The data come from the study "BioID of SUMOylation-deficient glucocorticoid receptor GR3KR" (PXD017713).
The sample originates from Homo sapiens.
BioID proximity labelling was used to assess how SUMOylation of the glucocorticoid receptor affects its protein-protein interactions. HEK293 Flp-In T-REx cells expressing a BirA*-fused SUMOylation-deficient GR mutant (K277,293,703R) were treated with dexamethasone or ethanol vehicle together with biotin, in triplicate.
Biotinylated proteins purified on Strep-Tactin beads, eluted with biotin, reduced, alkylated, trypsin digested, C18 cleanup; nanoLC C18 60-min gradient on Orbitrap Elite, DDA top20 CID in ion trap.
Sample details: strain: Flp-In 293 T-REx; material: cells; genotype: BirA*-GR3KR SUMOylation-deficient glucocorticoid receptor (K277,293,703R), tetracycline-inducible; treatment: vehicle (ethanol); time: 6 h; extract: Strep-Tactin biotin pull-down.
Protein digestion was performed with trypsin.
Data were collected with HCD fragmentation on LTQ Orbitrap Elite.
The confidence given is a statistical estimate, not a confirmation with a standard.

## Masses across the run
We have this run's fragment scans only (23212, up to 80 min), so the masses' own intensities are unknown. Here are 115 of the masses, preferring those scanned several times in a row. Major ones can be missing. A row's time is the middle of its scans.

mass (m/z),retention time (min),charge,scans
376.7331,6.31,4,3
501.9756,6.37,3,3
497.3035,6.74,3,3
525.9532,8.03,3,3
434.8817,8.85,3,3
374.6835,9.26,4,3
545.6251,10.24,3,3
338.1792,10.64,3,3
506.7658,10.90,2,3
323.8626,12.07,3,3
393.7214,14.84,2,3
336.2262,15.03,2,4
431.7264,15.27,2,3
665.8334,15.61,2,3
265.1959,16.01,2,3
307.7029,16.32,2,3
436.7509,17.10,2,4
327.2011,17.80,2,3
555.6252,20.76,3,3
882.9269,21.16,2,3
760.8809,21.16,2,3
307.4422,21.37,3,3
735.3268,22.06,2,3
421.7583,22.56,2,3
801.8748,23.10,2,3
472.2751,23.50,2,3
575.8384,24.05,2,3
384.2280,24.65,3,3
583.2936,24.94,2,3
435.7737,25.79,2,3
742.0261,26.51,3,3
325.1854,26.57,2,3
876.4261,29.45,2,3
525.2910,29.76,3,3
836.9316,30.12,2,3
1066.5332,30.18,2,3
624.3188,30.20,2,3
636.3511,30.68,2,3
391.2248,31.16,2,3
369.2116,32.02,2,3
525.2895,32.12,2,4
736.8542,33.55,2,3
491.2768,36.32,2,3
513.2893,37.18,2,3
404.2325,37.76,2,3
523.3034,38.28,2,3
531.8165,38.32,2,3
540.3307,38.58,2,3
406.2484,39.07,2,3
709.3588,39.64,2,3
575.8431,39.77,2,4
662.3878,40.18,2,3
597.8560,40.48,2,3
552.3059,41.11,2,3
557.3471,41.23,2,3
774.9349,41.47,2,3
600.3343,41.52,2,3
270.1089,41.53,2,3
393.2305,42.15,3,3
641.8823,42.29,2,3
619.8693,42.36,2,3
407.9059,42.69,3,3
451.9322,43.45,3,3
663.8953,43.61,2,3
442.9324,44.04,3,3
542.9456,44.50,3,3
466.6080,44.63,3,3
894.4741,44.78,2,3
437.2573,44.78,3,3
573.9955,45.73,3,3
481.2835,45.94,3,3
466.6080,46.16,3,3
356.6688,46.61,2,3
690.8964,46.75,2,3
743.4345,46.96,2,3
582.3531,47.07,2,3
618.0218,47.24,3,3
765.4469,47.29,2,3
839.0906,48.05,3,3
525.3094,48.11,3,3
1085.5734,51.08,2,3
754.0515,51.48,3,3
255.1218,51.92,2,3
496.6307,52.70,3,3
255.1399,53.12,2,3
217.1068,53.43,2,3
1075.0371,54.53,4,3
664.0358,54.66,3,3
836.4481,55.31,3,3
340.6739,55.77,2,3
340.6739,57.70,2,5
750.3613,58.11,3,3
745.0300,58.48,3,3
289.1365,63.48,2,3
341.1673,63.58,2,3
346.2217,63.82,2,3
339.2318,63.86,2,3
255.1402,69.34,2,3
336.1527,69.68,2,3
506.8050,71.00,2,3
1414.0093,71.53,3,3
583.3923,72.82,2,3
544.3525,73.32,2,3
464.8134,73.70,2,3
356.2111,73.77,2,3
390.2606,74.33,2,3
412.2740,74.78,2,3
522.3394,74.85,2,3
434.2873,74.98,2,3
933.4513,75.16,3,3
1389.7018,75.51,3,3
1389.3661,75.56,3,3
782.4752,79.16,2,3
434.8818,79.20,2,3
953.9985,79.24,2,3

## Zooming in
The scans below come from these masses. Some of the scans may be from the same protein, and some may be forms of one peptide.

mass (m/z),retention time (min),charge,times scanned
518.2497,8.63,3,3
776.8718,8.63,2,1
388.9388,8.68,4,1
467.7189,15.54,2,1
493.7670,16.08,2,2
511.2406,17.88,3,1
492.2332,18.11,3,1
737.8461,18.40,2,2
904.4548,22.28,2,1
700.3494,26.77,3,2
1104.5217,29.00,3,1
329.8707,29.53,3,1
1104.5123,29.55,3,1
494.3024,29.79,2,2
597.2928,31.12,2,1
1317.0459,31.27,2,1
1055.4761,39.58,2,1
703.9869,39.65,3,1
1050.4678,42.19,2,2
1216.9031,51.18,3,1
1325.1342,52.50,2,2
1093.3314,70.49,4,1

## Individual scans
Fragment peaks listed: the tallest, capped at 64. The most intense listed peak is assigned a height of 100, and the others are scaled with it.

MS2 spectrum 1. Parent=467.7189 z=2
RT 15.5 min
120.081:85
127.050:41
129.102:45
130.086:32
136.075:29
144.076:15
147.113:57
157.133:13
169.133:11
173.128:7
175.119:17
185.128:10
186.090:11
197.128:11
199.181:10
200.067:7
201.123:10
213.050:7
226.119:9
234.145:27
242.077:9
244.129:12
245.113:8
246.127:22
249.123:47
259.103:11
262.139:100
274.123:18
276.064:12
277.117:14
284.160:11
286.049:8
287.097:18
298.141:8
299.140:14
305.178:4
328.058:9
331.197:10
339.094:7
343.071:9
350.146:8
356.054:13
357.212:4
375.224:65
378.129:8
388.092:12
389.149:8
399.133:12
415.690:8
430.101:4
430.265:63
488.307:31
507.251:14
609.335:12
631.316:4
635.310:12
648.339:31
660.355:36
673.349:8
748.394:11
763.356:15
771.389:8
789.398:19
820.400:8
Fragment assignments: y1 (147.113), y2 (262.139), y3 (375.224), y4 (488.307), y5 (648.339), b2 (287.097), y1-H2O (129.102), y1-NH3 (130.086), y2-H2O (244.129), y2-NH3 (245.113), y3-H2O (357.212), y5-NH3 (631.316), b3-NH3 (430.101), a1 (144.076), a2 (259.103), int DC[Carbamidomethyl]I (389.149)
Top candidate: [Carbamidomethyl]-NDC[Carbamidomethyl]IIDK (likely)
From: Glucocorticoid receptor (NR3C1, P04150) (or a close relative), if the peptide is right

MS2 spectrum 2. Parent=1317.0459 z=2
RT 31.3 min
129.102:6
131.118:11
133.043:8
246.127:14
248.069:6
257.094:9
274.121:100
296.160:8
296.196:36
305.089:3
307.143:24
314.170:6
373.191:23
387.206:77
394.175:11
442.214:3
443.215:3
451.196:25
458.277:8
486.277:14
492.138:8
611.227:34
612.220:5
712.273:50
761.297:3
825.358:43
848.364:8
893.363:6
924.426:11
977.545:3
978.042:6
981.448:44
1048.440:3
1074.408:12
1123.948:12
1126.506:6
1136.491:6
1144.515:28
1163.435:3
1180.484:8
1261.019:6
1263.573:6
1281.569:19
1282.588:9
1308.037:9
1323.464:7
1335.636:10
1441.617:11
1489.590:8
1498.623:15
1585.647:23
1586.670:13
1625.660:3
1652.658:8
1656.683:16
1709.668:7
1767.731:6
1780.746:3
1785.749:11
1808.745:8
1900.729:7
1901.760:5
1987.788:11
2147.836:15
Fragment assignments: y2 (307.143), y3 (394.175), y4 (451.196), y5 (611.227), y6 (712.273), y7 (825.358), y8 (924.426), y9 (981.448), y10 (1144.515), y11 (1281.569), y12 (1441.617), y13 (1498.623), y14 (1585.647), y15 (1656.683), y16 (1785.749), y16++ (893.363), y18 (1987.788), y19 (2147.836), y19++ (1074.408), y20++ (1123.948), y21++ (1180.484), b2 (274.121), b3 (387.206), b4 (486.277), b7 (848.364), b9 (1048.440), b13 (1489.590), b14 (1652.658), b15 (1709.668), b16 (1808.745), y1-H2O (129.102), y10-H2O (1126.506), y11-H2O (1263.573), y16-H2O (1767.731), a2 (246.127), a4 (458.277), a16 (1780.746), prec-H2O++ (1308.037), int C[Carbamidomethyl]S (248.069), int SGC[Carbamidomethyl] (305.089), int C[Carbamidomethyl]LV (373.191), int C[Carbamidomethyl]SDE (492.138), immonium C(cam) (133.043)
Top candidate: LC[Carbamidomethyl]LVC[Carbamidomethyl]SDEASGC[Carbamidomethyl]HYGVLTC[Carbamidomethyl]GSC[Carbamidomethyl]K (confident)
From: Glucocorticoid receptor (NR3C1, P04150)

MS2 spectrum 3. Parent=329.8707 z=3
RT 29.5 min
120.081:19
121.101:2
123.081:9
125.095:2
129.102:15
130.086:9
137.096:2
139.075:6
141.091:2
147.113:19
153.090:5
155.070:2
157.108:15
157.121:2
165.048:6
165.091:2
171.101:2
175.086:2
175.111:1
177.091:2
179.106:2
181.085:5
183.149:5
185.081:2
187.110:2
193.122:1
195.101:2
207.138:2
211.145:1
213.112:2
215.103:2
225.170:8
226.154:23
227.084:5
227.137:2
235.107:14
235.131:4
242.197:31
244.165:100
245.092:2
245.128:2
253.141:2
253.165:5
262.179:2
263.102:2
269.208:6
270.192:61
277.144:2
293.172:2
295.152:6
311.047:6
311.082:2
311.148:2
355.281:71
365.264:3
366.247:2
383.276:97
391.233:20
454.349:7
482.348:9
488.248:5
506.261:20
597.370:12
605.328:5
Fragment assignments: y1 (147.113), y2 (244.165), y3 (391.233), y4 (506.261), y5 (605.328), b2 (270.192), b3 (383.276), b4 (482.348), b5 (597.370), y1-H2O (129.102), y1-NH3 (130.086), y2-H2O (226.154), y2-NH3 (227.137), y4-H2O (488.248), b2-NH3 (253.165), b3-H2O (365.264), b3-NH3 (366.247), a2 (242.197), a3 (355.281), a4 (454.349), int VD (215.103), int DF-CO (235.107), int FP (245.128), int DF (263.102), immonium F (120.081)
Top candidate: RLLVDFPK (confident)
From: Glucocorticoid receptor (NR3C1, P04150)

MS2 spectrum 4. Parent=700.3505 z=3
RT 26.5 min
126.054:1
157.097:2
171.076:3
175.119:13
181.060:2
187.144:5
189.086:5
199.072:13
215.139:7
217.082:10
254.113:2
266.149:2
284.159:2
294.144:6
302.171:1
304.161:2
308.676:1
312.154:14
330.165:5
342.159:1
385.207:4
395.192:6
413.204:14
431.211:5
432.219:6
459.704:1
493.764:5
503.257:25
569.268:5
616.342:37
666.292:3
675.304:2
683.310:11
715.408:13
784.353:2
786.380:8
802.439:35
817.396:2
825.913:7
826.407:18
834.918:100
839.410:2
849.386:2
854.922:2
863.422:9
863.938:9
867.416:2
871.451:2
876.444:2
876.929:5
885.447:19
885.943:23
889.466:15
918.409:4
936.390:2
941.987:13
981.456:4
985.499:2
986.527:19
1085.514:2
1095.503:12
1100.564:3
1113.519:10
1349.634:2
Fragment assignments: y1 (175.119), y2 (304.161), y3 (432.219), y4 (503.257), y5 (616.342), y5++ (308.676), y6 (715.408), y7 (802.439), y8 (889.466), y9 (986.527), y9++ (493.764), y10 (1100.564), y15++ (834.918), y16++ (885.447), y17++ (941.987), y18++ (985.499), b2 (217.082), b3 (330.165), b4 (431.211), b10 (1113.519), y15-NH3++ (826.407), y16-H2O++ (876.444), y16-NH3++ (876.929), b2-H2O (199.072), b3-H2O (312.154), b4-H2O (413.204), b9-H2O (981.456), b10-H2O (1095.503), a2 (189.086), a3 (302.171), a10 (1085.514), int LT-CO (187.144), int LT (215.139), int PGREE (569.268), int PGREEN (683.310), y16++ isotope (885.943)
Top candidate: ESLTPGREENPSSVLAQER (confident)
From: Glucocorticoid receptor (NR3C1, P04150)

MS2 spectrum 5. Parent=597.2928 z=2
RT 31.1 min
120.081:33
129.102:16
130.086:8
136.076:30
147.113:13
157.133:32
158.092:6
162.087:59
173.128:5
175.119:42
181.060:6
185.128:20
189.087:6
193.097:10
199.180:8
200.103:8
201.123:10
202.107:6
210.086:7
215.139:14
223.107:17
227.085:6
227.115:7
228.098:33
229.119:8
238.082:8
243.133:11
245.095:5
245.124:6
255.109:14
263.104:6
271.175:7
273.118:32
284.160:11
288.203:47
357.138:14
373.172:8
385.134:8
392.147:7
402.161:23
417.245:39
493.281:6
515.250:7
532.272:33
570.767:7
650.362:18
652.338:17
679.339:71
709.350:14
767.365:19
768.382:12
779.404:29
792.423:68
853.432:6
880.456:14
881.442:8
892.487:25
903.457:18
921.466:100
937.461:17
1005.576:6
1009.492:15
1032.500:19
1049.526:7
Fragment assignments: y1 (175.119), y2 (288.203), y3 (417.245), y4 (532.272), y5 (679.339), y6 (792.423), y7 (921.466), y8 (1049.526), b2 (273.118), b3 (402.161), b4 (515.250), y1-NH3 (158.092), y2-NH3 (271.175), y7-H2O (903.457), y8-NH3 (1032.500), b2-H2O (255.109), b3-NH3 (385.134), a2 (245.124), int EL-CO (215.139), int EL (243.133), int FD (263.104), int FDE (392.147), immonium F (120.081)
Top candidate: [Carbamidomethyl]-SQELFDEIR (probable)
From: Glucocorticoid receptor (NR3C1, P04150)

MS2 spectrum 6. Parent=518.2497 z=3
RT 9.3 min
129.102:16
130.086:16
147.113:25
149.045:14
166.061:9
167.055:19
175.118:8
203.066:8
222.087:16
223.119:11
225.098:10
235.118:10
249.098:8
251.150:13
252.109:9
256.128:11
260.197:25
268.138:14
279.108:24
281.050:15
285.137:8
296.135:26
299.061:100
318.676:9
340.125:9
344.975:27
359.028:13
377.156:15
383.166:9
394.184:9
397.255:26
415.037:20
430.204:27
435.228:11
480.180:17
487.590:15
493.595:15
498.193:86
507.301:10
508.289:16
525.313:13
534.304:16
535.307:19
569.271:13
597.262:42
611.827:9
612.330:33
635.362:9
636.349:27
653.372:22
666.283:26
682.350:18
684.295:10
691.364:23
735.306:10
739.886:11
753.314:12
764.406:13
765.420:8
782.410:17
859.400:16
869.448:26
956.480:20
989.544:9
Fragment assignments: y1 (147.113), y2 (260.197), y3 (397.255), y4 (525.313), y5 (653.372), y6 (782.410), y7 (869.448), y7++ (435.228), y8 (956.480), b2 (296.135), b3 (383.166), b4 (498.193), b5 (597.262), b6 (684.295), y1-H2O (129.102), y1-NH3 (130.086), y4-H2O (507.301), y4-NH3 (508.289), y5-NH3 (636.349), y5-NH3++ (318.676), y6-H2O (764.406), b4-H2O (480.180), b6-H2O (666.283), b7-H2O (753.314), a2 (268.138), a5 (569.271), int SD (203.066), int HS (225.098), int HL (251.150), int HSD (340.125), int QQH (394.184)
Top candidate: [Carbamidomethyl]-THSDVSSEQQHLK (likely); or TH[Carbamidomethyl]SDVSSEQQHLK (unlikely)
From: Glucocorticoid receptor (NR3C1, P04150), if the peptide is right

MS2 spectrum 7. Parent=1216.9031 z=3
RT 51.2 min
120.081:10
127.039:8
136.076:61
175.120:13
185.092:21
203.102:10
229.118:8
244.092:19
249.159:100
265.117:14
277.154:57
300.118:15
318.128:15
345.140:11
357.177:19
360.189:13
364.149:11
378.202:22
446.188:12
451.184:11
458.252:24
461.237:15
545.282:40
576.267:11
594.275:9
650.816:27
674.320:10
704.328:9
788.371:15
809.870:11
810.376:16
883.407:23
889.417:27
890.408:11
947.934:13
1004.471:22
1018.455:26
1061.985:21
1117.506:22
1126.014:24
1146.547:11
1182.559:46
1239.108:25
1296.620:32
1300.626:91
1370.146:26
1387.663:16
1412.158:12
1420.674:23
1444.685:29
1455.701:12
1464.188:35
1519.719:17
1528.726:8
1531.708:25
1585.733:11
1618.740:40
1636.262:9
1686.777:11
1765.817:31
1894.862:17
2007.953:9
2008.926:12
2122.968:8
Fragment assignments: y1 (175.120), y3 (458.252), y4 (545.282), y5 (674.320), y6 (788.371), y7 (889.417), y8 (1018.455), y9 (1146.547), y11 (1300.626), y11++ (650.816), y12 (1387.663), y13 (1444.685), y14 (1531.708), y15 (1618.740), y15++ (809.870), y16 (1765.817), y16++ (883.407), y17 (1894.862), y17++ (947.934), y18 (2007.953), y18++ (1004.471), y19 (2122.968), y19++ (1061.985), y20++ (1126.014), y21++ (1182.559), y22++ (1239.108), y23++ (1296.620), y24++ (1370.146), y25++ (1420.674), y26++ (1464.188), y28++ (1585.733), y29++ (1636.262), y30++ (1686.777), b2 (277.154), b3 (378.202), b5 (594.275), y20-NH3++ (1117.506), y25-NH3++ (1412.158), y27-NH3++ (1519.719), b3-H2O (360.189), b4-H2O (461.237), b5-H2O (576.267), b6-H2O (704.328), a2 (249.159), int SP (185.092), int TT (203.102), int DI (229.118), int DQ (244.092), int YT (265.117), int TTD-H2O (300.118), int TTD (318.128), int TDQ (345.140), int LQD (357.177), int TFD (364.149), int TTDQ (446.188), int STFD (451.184), immonium F (120.081), immonium Y (136.076), y15++ isotope (810.376)
Top candidate: LYTTDQSTFDILQDLEFSSGSPGKETNESPWR (confident)
From: Glucocorticoid receptor (NR3C1, P04150)

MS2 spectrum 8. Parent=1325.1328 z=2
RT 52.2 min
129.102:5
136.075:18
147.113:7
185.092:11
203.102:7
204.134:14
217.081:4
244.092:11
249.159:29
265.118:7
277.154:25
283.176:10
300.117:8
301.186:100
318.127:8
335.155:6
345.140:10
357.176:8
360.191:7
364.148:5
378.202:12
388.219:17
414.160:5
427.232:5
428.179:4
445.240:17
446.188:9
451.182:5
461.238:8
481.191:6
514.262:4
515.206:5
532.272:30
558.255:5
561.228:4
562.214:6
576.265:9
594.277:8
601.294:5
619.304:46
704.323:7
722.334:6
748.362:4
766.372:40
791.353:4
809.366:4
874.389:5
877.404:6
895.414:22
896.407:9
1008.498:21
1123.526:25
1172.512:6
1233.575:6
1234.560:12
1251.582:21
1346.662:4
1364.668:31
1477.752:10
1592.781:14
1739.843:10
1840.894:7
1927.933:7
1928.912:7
Relative to scan 7, this peptide measures about 999.44 Da lighter. Shared peaks include that scan's b2, b3 and b5. Moved by the same mass: that scan's y9 to 147.113 (y1 here), y11 to 301.186 (y3 here), y12 to 388.219 (y4 here), y13 to 445.240 (y5 here), y14 to 532.272 (y6 here).
Fragment assignments: y1 (147.113), y2 (204.134), y3 (301.186), y4 (388.219), y5 (445.240), y6 (532.272), y7 (619.304), y8 (766.372), y9 (895.414), y10 (1008.498), y11 (1123.526), y12 (1251.582), y13 (1364.668), y14 (1477.752), y15 (1592.781), y16 (1739.843), y17 (1840.894), y18 (1927.933), b2 (277.154), b3 (378.202), b5 (594.277), b6 (722.334), b7 (809.366), b10 (1172.512), y1-H2O (129.102), y3-H2O (283.176), y5-H2O (427.232), y6-H2O (514.262), y7-H2O (601.294), y8-H2O (748.362), y9-H2O (877.404), y12-H2O (1233.575), y12-NH3 (1234.560), y13-H2O (1346.662), b3-H2O (360.191), b4-H2O (461.238), b5-H2O (576.265), b6-H2O (704.323), b7-H2O (791.353), a2 (249.159), int SP (185.092), int TT (203.102), int TD (217.081), int DQ (244.092), int YT (265.118), int TTD-H2O (300.117), int TTD (318.127), int TDQ (345.140), int LQD (357.176), int TFD (364.148), int TTDQ (446.188), int STFD (451.182), int YTTD (481.191), immonium Y (136.075)
Top candidate: LYTTDQSTFDILQDLEFSSGSPGK (confident)
From: Glucocorticoid receptor (NR3C1, P04150)

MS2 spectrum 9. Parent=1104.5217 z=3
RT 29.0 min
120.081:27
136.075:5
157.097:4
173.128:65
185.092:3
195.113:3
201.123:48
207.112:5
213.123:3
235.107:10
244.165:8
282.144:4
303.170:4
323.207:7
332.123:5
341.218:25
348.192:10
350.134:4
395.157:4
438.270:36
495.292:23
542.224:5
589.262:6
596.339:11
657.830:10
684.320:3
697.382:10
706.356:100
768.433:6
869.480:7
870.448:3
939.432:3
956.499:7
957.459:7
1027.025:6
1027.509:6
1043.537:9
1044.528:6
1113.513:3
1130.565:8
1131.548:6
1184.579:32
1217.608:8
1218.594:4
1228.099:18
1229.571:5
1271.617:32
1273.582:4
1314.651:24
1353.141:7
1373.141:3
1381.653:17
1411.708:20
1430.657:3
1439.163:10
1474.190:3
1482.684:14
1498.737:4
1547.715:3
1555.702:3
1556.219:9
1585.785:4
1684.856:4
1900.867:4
Fragment assignments: y2 (244.165), y3 (341.218), y4 (438.270), y5 (495.292), y6 (596.339), y7 (697.382), y8 (768.433), y9 (869.480), y10 (956.499), y11 (1043.537), y12 (1130.565), y13 (1217.608), y14 (1314.651), y14++ (657.830), y15 (1411.708), y15++ (706.356), y16 (1498.737), y17 (1585.785), y18 (1684.856), y21++ (1027.025), y24++ (1184.579), y25++ (1228.099), y26++ (1271.617), y27++ (1353.141), y28++ (1381.653), y29++ (1439.163), y30++ (1482.684), y31++ (1556.219), b2 (201.123), b3 (348.192), y3-H2O (323.207), y28-NH3++ (1373.141), y29-NH3++ (1430.657), y31-NH3++ (1547.715), b6-H2O (589.262), a2 (173.128), int SP-CO (157.097), int SP (185.092), int PP (195.113), int FS-CO (207.112), int FS (235.107), int SPP (282.144), int FSN[Deamidated]-H2O (332.123), int FSN[Deamidated] (350.134), int GYSS (395.157), immonium F (120.081), immonium Y (136.075)
Top candidate: TVFSN[Deamidated]GYSSPSMRPDVSSPPSSSSTATTGPPPK (confident)
From: Glucocorticoid receptor (NR3C1, P04150)

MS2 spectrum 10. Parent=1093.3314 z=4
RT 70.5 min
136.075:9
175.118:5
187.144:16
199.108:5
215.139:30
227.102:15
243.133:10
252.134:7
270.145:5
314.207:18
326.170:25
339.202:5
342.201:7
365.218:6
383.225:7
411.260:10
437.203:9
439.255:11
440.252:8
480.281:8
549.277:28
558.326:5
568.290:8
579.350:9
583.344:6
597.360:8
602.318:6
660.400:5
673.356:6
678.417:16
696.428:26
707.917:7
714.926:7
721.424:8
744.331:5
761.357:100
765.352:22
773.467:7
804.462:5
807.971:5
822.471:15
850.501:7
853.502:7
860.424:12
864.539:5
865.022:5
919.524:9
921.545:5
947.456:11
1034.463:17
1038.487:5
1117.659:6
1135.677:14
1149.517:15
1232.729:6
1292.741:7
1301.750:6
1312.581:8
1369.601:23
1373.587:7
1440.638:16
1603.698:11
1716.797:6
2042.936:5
Fragment assignments: y1 (175.118), y4 (549.277), y6 (761.357), y7 (860.424), y8 (947.456), y10 (1149.517), y11 (1312.581), y12 (1369.601), y13 (1440.638), y14 (1603.698), y15 (1716.797), b2 (215.139), b3 (314.207), b4 (411.260), b6 (583.344), b7 (696.428), b9 (921.545), b11 (1135.677), b12 (1232.729), y6-NH3 (744.331), b7-H2O (678.417), b11-H2O (1117.659), a2 (187.144), int TP (199.108), int EP (227.102), int LE (243.133), int PAT-H2O (252.134), int PAT (270.145), int PEV (326.170), int LPQ (339.202), int LEV (342.201), int PATL (383.225), int VIEP (439.255), int TLPQ (440.252), int PATLP (480.281), int PEVLY (602.318), int PEVLYA (673.356), immonium Y (136.075)
Top candidate: TIVPATLPQLTPTLVSLLEVIEPEVLYAGYDSSVPDSTWR (probable)
From: Glucocorticoid receptor (NR3C1, P04150)

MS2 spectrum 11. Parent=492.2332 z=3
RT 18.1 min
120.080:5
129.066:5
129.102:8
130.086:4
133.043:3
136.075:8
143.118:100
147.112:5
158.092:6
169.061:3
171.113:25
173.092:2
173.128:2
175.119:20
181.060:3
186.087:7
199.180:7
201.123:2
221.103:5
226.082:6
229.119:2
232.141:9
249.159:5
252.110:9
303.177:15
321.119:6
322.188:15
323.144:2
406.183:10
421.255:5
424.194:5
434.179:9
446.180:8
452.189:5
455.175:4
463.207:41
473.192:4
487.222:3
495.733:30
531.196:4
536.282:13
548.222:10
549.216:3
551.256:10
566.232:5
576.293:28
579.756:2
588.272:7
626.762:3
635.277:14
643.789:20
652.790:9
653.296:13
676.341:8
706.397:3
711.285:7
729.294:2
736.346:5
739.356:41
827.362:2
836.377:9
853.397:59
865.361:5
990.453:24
Fragment assignments: y1 (175.119), y2 (232.141), y3 (303.177), y4 (463.207), y5 (576.293), y6 (739.356), y7 (853.397), y8 (990.453), y8++ (495.733), y10++ (588.272), y11++ (652.790), b2 (171.113), b7 (736.346), y1-NH3 (158.092), y4-NH3 (446.180), y7-NH3 (836.377), y8-NH3++ (487.222), y10-NH3++ (579.756), y11-H2O++ (643.789), a2 (143.118), int AG (129.066), int GQ (186.087), int VE-CO (201.123), int VE (229.119), int HN (252.110), int GQH (323.144), int EGQH (452.189), immonium C(cam) (133.043), immonium Y (136.075), y11++ isotope (653.296)
Top candidate: AVEGQHNYLC[Carbamidomethyl]AGR (confident)
From: Glucocorticoid receptor (NR3C1, P04150) (or a close relative)

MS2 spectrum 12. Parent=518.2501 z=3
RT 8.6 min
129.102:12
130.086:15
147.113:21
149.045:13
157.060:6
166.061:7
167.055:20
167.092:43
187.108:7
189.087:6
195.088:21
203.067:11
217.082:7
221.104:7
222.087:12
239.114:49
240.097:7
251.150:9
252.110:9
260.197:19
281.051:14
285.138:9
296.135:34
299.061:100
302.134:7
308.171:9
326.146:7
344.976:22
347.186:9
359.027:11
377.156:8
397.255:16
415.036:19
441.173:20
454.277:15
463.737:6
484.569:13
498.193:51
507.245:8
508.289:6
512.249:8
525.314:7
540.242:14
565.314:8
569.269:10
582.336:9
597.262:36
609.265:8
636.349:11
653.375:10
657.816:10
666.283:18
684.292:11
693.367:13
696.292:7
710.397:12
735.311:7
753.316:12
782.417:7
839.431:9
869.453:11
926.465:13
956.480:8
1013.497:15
Fragment assignments: y1 (147.113), y2 (260.197), y3 (454.277), y4 (582.336), y5 (710.397), y6 (839.431), y7 (926.465), y7++ (463.737), y8 (1013.497), y11++ (657.816), y12+++ (484.569), b2 (239.114), b3 (326.146), b4 (441.173), b5 (540.242), y1-H2O (129.102), y1-NH3 (130.086), y4-NH3 (565.314), y5-NH3 (693.367), y5-NH3++ (347.186), b2-H2O (221.104), b6-H2O (609.265), b7-H2O (696.292), prec-H2O+++ (512.249), int SDV (302.134)
Top candidate: THSDVSSEQQH[Carbamidomethyl]LK (likely); or THSDVSSE[Carbamidomethyl]QQHLK (unlikely)
From: Glucocorticoid receptor (NR3C1, P04150), if the peptide is right

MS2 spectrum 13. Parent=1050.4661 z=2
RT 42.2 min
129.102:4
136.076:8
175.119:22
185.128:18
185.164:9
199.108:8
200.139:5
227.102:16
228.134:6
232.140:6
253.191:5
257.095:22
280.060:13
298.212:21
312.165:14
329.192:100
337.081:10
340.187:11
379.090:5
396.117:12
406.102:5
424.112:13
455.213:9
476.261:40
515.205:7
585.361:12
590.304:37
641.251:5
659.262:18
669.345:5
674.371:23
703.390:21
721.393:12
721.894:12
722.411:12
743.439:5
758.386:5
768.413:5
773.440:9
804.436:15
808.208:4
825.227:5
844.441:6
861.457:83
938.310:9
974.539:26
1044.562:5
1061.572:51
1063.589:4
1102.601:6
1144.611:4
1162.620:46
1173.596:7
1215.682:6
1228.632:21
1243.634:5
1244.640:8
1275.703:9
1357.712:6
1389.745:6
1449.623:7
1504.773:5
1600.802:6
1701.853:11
Fragment assignments: y1 (175.119), y2 (232.140), y3 (329.192), y4 (476.261), y5 (590.304), y6 (703.390), y7 (804.436), y8 (861.457), y9 (974.539), y10 (1061.572), y11 (1162.620), y12 (1275.703), y13 (1389.745), y14 (1504.773), b2 (280.060), b3 (337.081), b4 (424.112), b8 (825.227), b9 (938.310), y3-NH3 (312.165), y11-H2O (1144.611), b4-H2O (406.102), b8-NH3 (808.208), a4 (396.117), int NL-CO (200.139), int NL (228.134)
Top candidate: C[Trioxidation]QGSGDDNLTSLGTLNFPGR (probable)
From: Glucocorticoid receptor (NR3C1, P04150)

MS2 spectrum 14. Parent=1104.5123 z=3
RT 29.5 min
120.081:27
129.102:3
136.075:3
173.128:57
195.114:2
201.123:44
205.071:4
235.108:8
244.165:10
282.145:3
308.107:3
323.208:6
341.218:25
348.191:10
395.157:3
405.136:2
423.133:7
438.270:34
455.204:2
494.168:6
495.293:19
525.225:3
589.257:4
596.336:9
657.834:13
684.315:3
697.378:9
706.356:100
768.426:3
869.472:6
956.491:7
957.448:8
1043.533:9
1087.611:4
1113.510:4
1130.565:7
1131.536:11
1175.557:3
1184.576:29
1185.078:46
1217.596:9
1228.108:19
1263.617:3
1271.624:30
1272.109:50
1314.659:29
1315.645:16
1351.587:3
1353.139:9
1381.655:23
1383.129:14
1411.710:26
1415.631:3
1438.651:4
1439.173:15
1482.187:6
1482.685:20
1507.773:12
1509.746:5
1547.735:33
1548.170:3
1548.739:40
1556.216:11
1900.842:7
Same precursor as scan 9. Recurring here: scan 9's y24++, y25++, y26++, y27++, y28++, y29++, y30++ and y31++.
Fragment assignments: y2 (244.165), y3 (341.218), y4 (438.270), y5 (495.293), y6 (596.336), y7 (697.378), y8 (768.426), y9 (869.472), y10 (956.491), y11 (1043.533), y12 (1130.565), y13 (1217.596), y14 (1314.659), y14++ (657.834), y15 (1411.710), y15++ (706.356), y24++ (1184.576), y25++ (1228.108), y26++ (1271.624), y27++ (1353.139), y28++ (1381.655), y29++ (1439.173), y30++ (1482.685), y31++ (1556.216), b2 (201.123), b3 (348.191), b13 (1415.631), b18 (1900.842), y1-H2O (129.102), y3-H2O (323.208), y24-H2O++ (1175.557), b6-H2O (589.257), a2 (173.128), int PP (195.114), int FS (235.108), int SPP (282.145), int GYSS (395.157), int PSMRPD (684.315), immonium F (120.081), immonium Y (136.075), y24++ isotope (1185.078)
Top candidate: TVFSN[Deamidated]GYSSPSMRPDVSSPPSSSSTATTGPPPK (confident)
From: Glucocorticoid receptor (NR3C1, P04150)

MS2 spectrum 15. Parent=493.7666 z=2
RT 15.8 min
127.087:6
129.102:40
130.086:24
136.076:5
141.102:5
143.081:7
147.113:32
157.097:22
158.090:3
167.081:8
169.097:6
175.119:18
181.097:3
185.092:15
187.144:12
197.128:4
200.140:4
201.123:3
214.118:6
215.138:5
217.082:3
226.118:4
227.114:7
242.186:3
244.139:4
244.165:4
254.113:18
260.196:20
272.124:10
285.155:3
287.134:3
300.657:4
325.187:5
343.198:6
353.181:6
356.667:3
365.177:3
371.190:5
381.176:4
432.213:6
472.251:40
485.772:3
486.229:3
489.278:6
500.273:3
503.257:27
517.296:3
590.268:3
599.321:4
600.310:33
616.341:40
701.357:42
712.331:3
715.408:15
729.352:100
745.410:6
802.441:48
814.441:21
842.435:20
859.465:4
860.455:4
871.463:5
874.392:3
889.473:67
Relative to scan 4, this peptide measures about 1112.51 Da lighter. The peaks in common include that scan's y1, y4, y5, y6, y7 and y8.
Fragment assignments: y1 (175.119), y4 (503.257), y5 (616.341), y6 (715.408), y7 (802.441), y8 (889.473), b2 (185.092), b3 (272.124), b4 (371.190), y1-NH3 (158.090), y2-NH3 (287.134), y4-NH3 (486.229), y8-H2O (871.463), b2-H2O (167.081), b3-H2O (254.113), b4-H2O (353.181), a2 (157.097), a4 (343.198)
Top candidate: PSSVLAQER (confident)
From: Glucocorticoid receptor (NR3C1, P04150)

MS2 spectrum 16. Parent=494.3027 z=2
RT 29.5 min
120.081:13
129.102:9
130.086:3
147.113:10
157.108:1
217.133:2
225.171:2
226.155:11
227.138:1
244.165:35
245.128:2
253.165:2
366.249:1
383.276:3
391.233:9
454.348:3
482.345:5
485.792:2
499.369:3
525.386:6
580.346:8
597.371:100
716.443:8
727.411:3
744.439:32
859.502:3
Same neutral mass as scan 3, at another charge and at about the same time. Recurring here: that scan's b3, b4, b5, y1, y2 and y3.
Fragment assignments: y1 (147.113), y2 (244.165), y3 (391.233), b3 (383.276), b4 (482.345), b5 (597.371), b6 (744.439), y1-H2O (129.102), y1-NH3 (130.086), y2-H2O (226.155), y2-NH3 (227.138), b2-NH3 (253.165), b3-NH3 (366.249), b5-NH3 (580.346), b6-NH3 (727.411), a4 (454.348), a6 (716.443), prec-NH3++ (485.792), int FP-CO (217.133), int FP (245.128), immonium F (120.081)
Top candidate: RLLVDFPK (confident)
From: Glucocorticoid receptor (NR3C1, P04150)

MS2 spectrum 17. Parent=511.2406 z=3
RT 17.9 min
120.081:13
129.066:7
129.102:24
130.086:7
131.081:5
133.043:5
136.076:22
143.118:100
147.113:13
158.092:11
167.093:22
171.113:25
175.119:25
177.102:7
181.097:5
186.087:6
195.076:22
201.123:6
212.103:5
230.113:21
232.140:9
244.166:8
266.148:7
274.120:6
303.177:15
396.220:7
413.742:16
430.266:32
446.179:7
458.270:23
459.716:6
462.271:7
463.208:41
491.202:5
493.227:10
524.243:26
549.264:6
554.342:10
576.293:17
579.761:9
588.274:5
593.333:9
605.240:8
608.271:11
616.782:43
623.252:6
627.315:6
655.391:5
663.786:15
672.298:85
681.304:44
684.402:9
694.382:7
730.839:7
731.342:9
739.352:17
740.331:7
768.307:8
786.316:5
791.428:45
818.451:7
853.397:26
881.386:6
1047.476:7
Against scan 11, this peptide measures about 57.02 Da heavier. The peaks in common include scan 11's b2, y1, y2, y3, y4, y5, y6 and y7. Moved by the same mass, divided by the ion's charge: scan 11's y8 to 1047.476, y8++ to 524.243, y10++ to 616.782, y11++ to 681.304.
Fragment assignments: y1 (175.119), y2 (232.140), y3 (303.177), y4 (463.208), y5 (576.293), y6 (739.352), y7 (853.397), y8 (1047.476), y8++ (524.243), y9++ (588.274), y10++ (616.782), y11++ (681.304), y12++ (730.839), b2 (171.113), y1-NH3 (158.092), y4-NH3 (446.179), y9-NH3++ (579.761), y10-NH3++ (608.271), y11-H2O++ (672.298), a2 (143.118), int AG (129.066), int GQ (186.087), int LC[Carbamidomethyl] (274.120), immonium C(cam) (133.043), immonium Y (136.076), y12++ isotope (731.342)
Top candidate: AVEGQH[Carbamidomethyl]NYLC[Carbamidomethyl]AGR (probable)
From: Glucocorticoid receptor (NR3C1, P04150) (or a close relative)

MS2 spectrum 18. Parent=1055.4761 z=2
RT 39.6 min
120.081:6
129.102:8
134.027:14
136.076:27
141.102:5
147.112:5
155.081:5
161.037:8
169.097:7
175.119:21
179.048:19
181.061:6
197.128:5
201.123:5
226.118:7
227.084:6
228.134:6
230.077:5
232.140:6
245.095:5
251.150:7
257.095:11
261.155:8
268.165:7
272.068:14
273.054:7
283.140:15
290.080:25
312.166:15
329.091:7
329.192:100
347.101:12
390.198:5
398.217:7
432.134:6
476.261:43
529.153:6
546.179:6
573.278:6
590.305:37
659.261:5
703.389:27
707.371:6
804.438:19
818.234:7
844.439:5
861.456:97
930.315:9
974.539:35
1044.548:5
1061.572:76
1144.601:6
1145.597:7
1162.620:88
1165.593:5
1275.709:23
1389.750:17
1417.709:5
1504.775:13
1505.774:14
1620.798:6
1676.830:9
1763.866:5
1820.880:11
Compared with scan 13, the neutral mass is about 10.02 Da heavier. Recurring here: scan 13's y7, y8, y9, y10, y11, y12, y13 and y14. Moved by the same mass: that scan's b2 to 290.080, b3 to 347.101.
Fragment assignments: y1 (175.119), y2 (232.140), y3 (329.192), y4 (476.261), y5 (590.305), y6 (703.389), y7 (804.438), y8 (861.456), y9 (974.539), y10 (1061.572), y11 (1162.620), y12 (1275.709), y13 (1389.750), y14 (1504.775), y16 (1676.830), y17 (1763.866), y18 (1820.880), b2 (290.080), b3 (347.101), y3-NH3 (312.166), y5-NH3 (573.278), y8-NH3 (844.439), y10-NH3 (1044.548), y11-H2O (1144.601), y11-NH3 (1145.597), b2-H2O (272.068), b2-NH3 (273.054), b3-H2O (329.091), b8-NH3 (818.234), int PG (155.081), int SL (201.123), int NL (228.134), int DN (230.077), immonium F (120.081), y14 isotope (1505.774)
Top candidate: C[Carbamidomethyl]Q[Deamidated]GSGDDNLTSLGTLNFPGR (confident)
From: Glucocorticoid receptor (NR3C1, P04150)

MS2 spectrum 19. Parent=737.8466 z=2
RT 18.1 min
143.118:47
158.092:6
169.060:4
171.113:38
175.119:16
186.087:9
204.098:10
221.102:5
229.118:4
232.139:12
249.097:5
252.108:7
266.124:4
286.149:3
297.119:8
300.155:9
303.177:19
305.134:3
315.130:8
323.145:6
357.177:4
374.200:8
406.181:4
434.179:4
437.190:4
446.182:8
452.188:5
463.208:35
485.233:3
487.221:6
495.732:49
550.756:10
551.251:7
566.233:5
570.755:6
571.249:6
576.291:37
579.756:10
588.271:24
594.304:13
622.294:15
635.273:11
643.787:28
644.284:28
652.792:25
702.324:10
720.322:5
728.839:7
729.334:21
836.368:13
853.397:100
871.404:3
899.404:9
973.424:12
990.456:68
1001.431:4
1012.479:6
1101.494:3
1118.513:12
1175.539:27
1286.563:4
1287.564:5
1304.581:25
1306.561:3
Same neutral mass as scan 11, at another charge and at about the same time. Recurring here: that scan's y3, y4, y5, y7, y8, y8++, y10++ and y11++.
Fragment assignments: y1 (175.119), y2 (232.139), y3 (303.177), y4 (463.208), y5 (576.291), y7 (853.397), y8 (990.456), y8++ (495.732), y9 (1118.513), y10 (1175.539), y10++ (588.271), y11 (1304.581), y11++ (652.792), y12++ (702.324), b2 (171.113), b3 (300.155), b4 (357.177), b5 (485.233), b6 (622.294), b8 (899.404), b9 (1012.479), y1-NH3 (158.092), y3-NH3 (286.149), y4-NH3 (446.182), y7-NH3 (836.368), y8-NH3 (973.424), y8-NH3++ (487.221), y9-NH3 (1101.494), y9-NH3++ (551.251), y10-NH3++ (579.756), y11-H2O (1286.563), y11-H2O++ (643.787), y11-NH3++ (644.284), a2 (143.118), a8 (871.404), prec-H2O++ (728.839), prec-NH3++ (729.334), int GQ (186.087), int VE (229.118), int HN (252.108), int QH (266.124), int EGQ-H2O (297.119), int EGQ (315.130), int GQH (323.145), int GQHN (437.190), int EGQH (452.188), y11-H2O isotope (1287.564)
Top candidate: AVEGQHNYLC[Carbamidomethyl]AGR (confident)
From: Glucocorticoid receptor (NR3C1, P04150) (or a close relative)

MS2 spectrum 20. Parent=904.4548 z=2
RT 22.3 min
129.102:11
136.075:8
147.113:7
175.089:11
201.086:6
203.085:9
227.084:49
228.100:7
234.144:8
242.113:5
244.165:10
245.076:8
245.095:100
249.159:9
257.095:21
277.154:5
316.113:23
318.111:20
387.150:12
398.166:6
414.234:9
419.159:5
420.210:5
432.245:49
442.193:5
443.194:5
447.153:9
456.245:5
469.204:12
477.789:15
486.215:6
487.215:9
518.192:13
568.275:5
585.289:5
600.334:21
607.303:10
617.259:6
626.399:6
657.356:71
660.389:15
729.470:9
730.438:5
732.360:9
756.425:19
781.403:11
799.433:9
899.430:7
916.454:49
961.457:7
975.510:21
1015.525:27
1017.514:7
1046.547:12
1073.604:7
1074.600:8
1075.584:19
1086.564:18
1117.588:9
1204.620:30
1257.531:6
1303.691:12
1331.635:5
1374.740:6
Fragment assignments: y1 (147.113), y2 (244.165), y8 (975.510), y9 (1046.547), y10 (1117.588), y11 (1204.620), y12 (1303.691), y13 (1374.740), y1-H2O (129.102), b3-H2O (228.100), b6-H2O (487.215)
Top candidate: SSASTAVSAAPTEKEFPK (probable)
From: Glucocorticoid receptor (NR3C1, P04150)

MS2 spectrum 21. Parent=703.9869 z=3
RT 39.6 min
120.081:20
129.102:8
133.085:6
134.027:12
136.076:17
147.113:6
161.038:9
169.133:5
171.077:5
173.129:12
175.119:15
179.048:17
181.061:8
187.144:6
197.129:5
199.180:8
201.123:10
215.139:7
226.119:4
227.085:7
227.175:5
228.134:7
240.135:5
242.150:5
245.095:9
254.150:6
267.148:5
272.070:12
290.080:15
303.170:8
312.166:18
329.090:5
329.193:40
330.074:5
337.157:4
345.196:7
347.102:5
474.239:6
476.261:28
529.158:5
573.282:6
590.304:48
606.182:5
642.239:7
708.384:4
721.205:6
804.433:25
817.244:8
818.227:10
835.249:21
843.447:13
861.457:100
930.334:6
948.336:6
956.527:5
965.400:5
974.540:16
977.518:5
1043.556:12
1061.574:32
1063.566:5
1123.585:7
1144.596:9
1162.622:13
The same neutral mass as scan 18, in a different charge state and at about the same time. Recurring here: that scan's y3, y4, y5, y7, y8, y9, y10 and y11.
Fragment assignments: y1 (175.119), y3 (329.193), y4 (476.261), y5 (590.304), y7 (804.433), y8 (861.457), y9 (974.540), y10 (1061.574), y11 (1162.622), b2 (290.080), b3 (347.102), b6 (606.182), b7 (721.205), b8 (835.249), b9 (948.336), y3-NH3 (312.166), y5-NH3 (573.282), y8-H2O (843.447), y9-H2O (956.527), y10-H2O (1043.556), b2-H2O (272.070), b3-H2O (329.090), b3-NH3 (330.074), b8-H2O (817.244), b8-NH3 (818.227), int SL-CO (173.129), int LT-CO (187.144), int LT-H2O (197.129), int SL (201.123), int LT (215.139), int NL (228.134), immonium F (120.081)
Top candidate: C[Carbamidomethyl]Q[Deamidated]GSGDDNLTSLGTLNFPGR (confident)
From: Glucocorticoid receptor (NR3C1, P04150)

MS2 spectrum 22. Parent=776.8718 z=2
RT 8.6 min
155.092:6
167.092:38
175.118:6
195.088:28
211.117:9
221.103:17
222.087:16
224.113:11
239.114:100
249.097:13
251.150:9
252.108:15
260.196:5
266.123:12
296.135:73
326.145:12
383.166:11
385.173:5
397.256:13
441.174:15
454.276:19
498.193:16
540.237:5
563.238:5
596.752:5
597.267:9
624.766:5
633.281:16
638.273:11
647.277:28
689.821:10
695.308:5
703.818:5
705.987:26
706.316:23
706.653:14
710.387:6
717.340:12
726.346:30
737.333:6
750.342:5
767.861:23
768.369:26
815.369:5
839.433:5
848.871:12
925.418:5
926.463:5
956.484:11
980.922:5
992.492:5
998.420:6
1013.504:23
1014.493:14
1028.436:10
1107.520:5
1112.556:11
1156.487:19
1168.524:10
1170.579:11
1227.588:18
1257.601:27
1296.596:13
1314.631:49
Fragment assignments: no ion series assigned
Top candidate: no confident match

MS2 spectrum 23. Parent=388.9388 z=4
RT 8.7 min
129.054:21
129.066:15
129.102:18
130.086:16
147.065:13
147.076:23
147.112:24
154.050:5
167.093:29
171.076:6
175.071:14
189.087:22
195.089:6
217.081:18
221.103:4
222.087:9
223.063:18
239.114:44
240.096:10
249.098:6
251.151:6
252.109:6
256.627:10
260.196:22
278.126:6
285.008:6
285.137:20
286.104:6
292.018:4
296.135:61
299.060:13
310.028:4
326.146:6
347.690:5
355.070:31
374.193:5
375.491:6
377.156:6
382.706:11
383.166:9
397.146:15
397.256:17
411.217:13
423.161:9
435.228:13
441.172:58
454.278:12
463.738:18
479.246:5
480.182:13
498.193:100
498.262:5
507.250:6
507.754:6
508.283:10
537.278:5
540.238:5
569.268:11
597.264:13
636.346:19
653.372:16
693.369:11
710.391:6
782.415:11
Fragment assignments: y1 (147.112), y2 (260.196), y3 (397.256), y5 (653.372), y6 (782.415), y7++ (435.228), b2 (296.135), b3 (383.166), b4 (498.193), b5 (597.264), y1-H2O (129.102), y1-NH3 (130.086), y4-NH3 (508.283), y5-NH3 (636.346), y6-H2O++ (382.706), b2-H2O (278.126), b4-H2O (480.182), b7-H2O++ (377.156), a5 (569.268)
Top candidate: [Carbamidomethyl]-THSDVSSEQQHLK (unlikely); or TH[Carbamidomethyl]SDVSSEQQHLK (unlikely); or THSD[Carbamidomethyl]VSSEQQHLK (unlikely)
From: Glucocorticoid receptor (NR3C1, P04150), if the peptide is right

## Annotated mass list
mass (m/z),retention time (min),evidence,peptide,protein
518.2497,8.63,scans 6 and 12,[Carbamidomethyl]-THSDVSSEQQHLK (uncertain),"NR3C1, if the peptide is right"
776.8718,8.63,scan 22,unknown,-
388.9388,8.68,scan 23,[Carbamidomethyl]-THSDVSSEQQHLK (only a guess),"NR3C1, if the peptide is right"
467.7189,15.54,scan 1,[Carbamidomethyl]-NDC[Carbamidomethyl]IIDK (uncertain),"NR3C1 (or a close relative), if the peptide is right"
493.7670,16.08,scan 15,PSSVLAQER,NR3C1
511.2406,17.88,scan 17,AVEGQH[Carbamidomethyl]NYLC[Carbamidomethyl]AGR,NR3C1 (or a close relative)
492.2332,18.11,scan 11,AVEGQHNYLC[Carbamidomethyl]AGR,NR3C1 (or a close relative)
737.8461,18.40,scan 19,AVEGQHNYLC[Carbamidomethyl]AGR,NR3C1 (or a close relative)
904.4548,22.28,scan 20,SSASTAVSAAPTEKEFPK,NR3C1
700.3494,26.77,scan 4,ESLTPGREENPSSVLAQER,NR3C1
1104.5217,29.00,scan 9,TVFSN[Deamidated]GYSSPSMRPDVSSPPSSSSTATTGPPPK,NR3C1
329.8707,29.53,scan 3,RLLVDFPK,NR3C1
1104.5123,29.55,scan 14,TVFSN[Deamidated]GYSSPSMRPDVSSPPSSSSTATTGPPPK,NR3C1
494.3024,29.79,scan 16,RLLVDFPK,NR3C1
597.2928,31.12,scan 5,[Carbamidomethyl]-SQELFDEIR,NR3C1
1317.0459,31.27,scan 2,LC[Carbamidomethyl]LVC[Carbamidomethyl]SDEASGC[Carbamidomethyl]HYGVLTC[Carbamidomethyl]GSC[Carbamidomethyl]K,NR3C1
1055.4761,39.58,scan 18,C[Carbamidomethyl]Q[Deamidated]GSGDDNLTSLGTLNFPGR,NR3C1
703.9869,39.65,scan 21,C[Carbamidomethyl]Q[Deamidated]GSGDDNLTSLGTLNFPGR,NR3C1
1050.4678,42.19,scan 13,C[Trioxidation]QGSGDDNLTSLGTLNFPGR,NR3C1
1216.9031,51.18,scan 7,LYTTDQSTFDILQDLEFSSGSPGKETNESPWR,NR3C1
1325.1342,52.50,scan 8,LYTTDQSTFDILQDLEFSSGSPGK,NR3C1
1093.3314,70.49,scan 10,TIVPATLPQLTPTLVSLLEVIEPEVLYAGYDSSVPDSTWR,NR3C1

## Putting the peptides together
- Scans 2, 3, 4, 5, 7, 8, 9, 10, 11, 13, 14, 15, 16, 17, 18, 19, 20 and 21: 12 peptides of Glucocorticoid receptor (NR3C1, P04150). These scans cover residues 5-23, 60-67, 141-158, 183-214, 367-442, 448-460, 519-558 and 682-690 of its 777 residues. 1 of the peptides could also come from a close relative. Scans 1, 6, 12 and 23 may belong here too.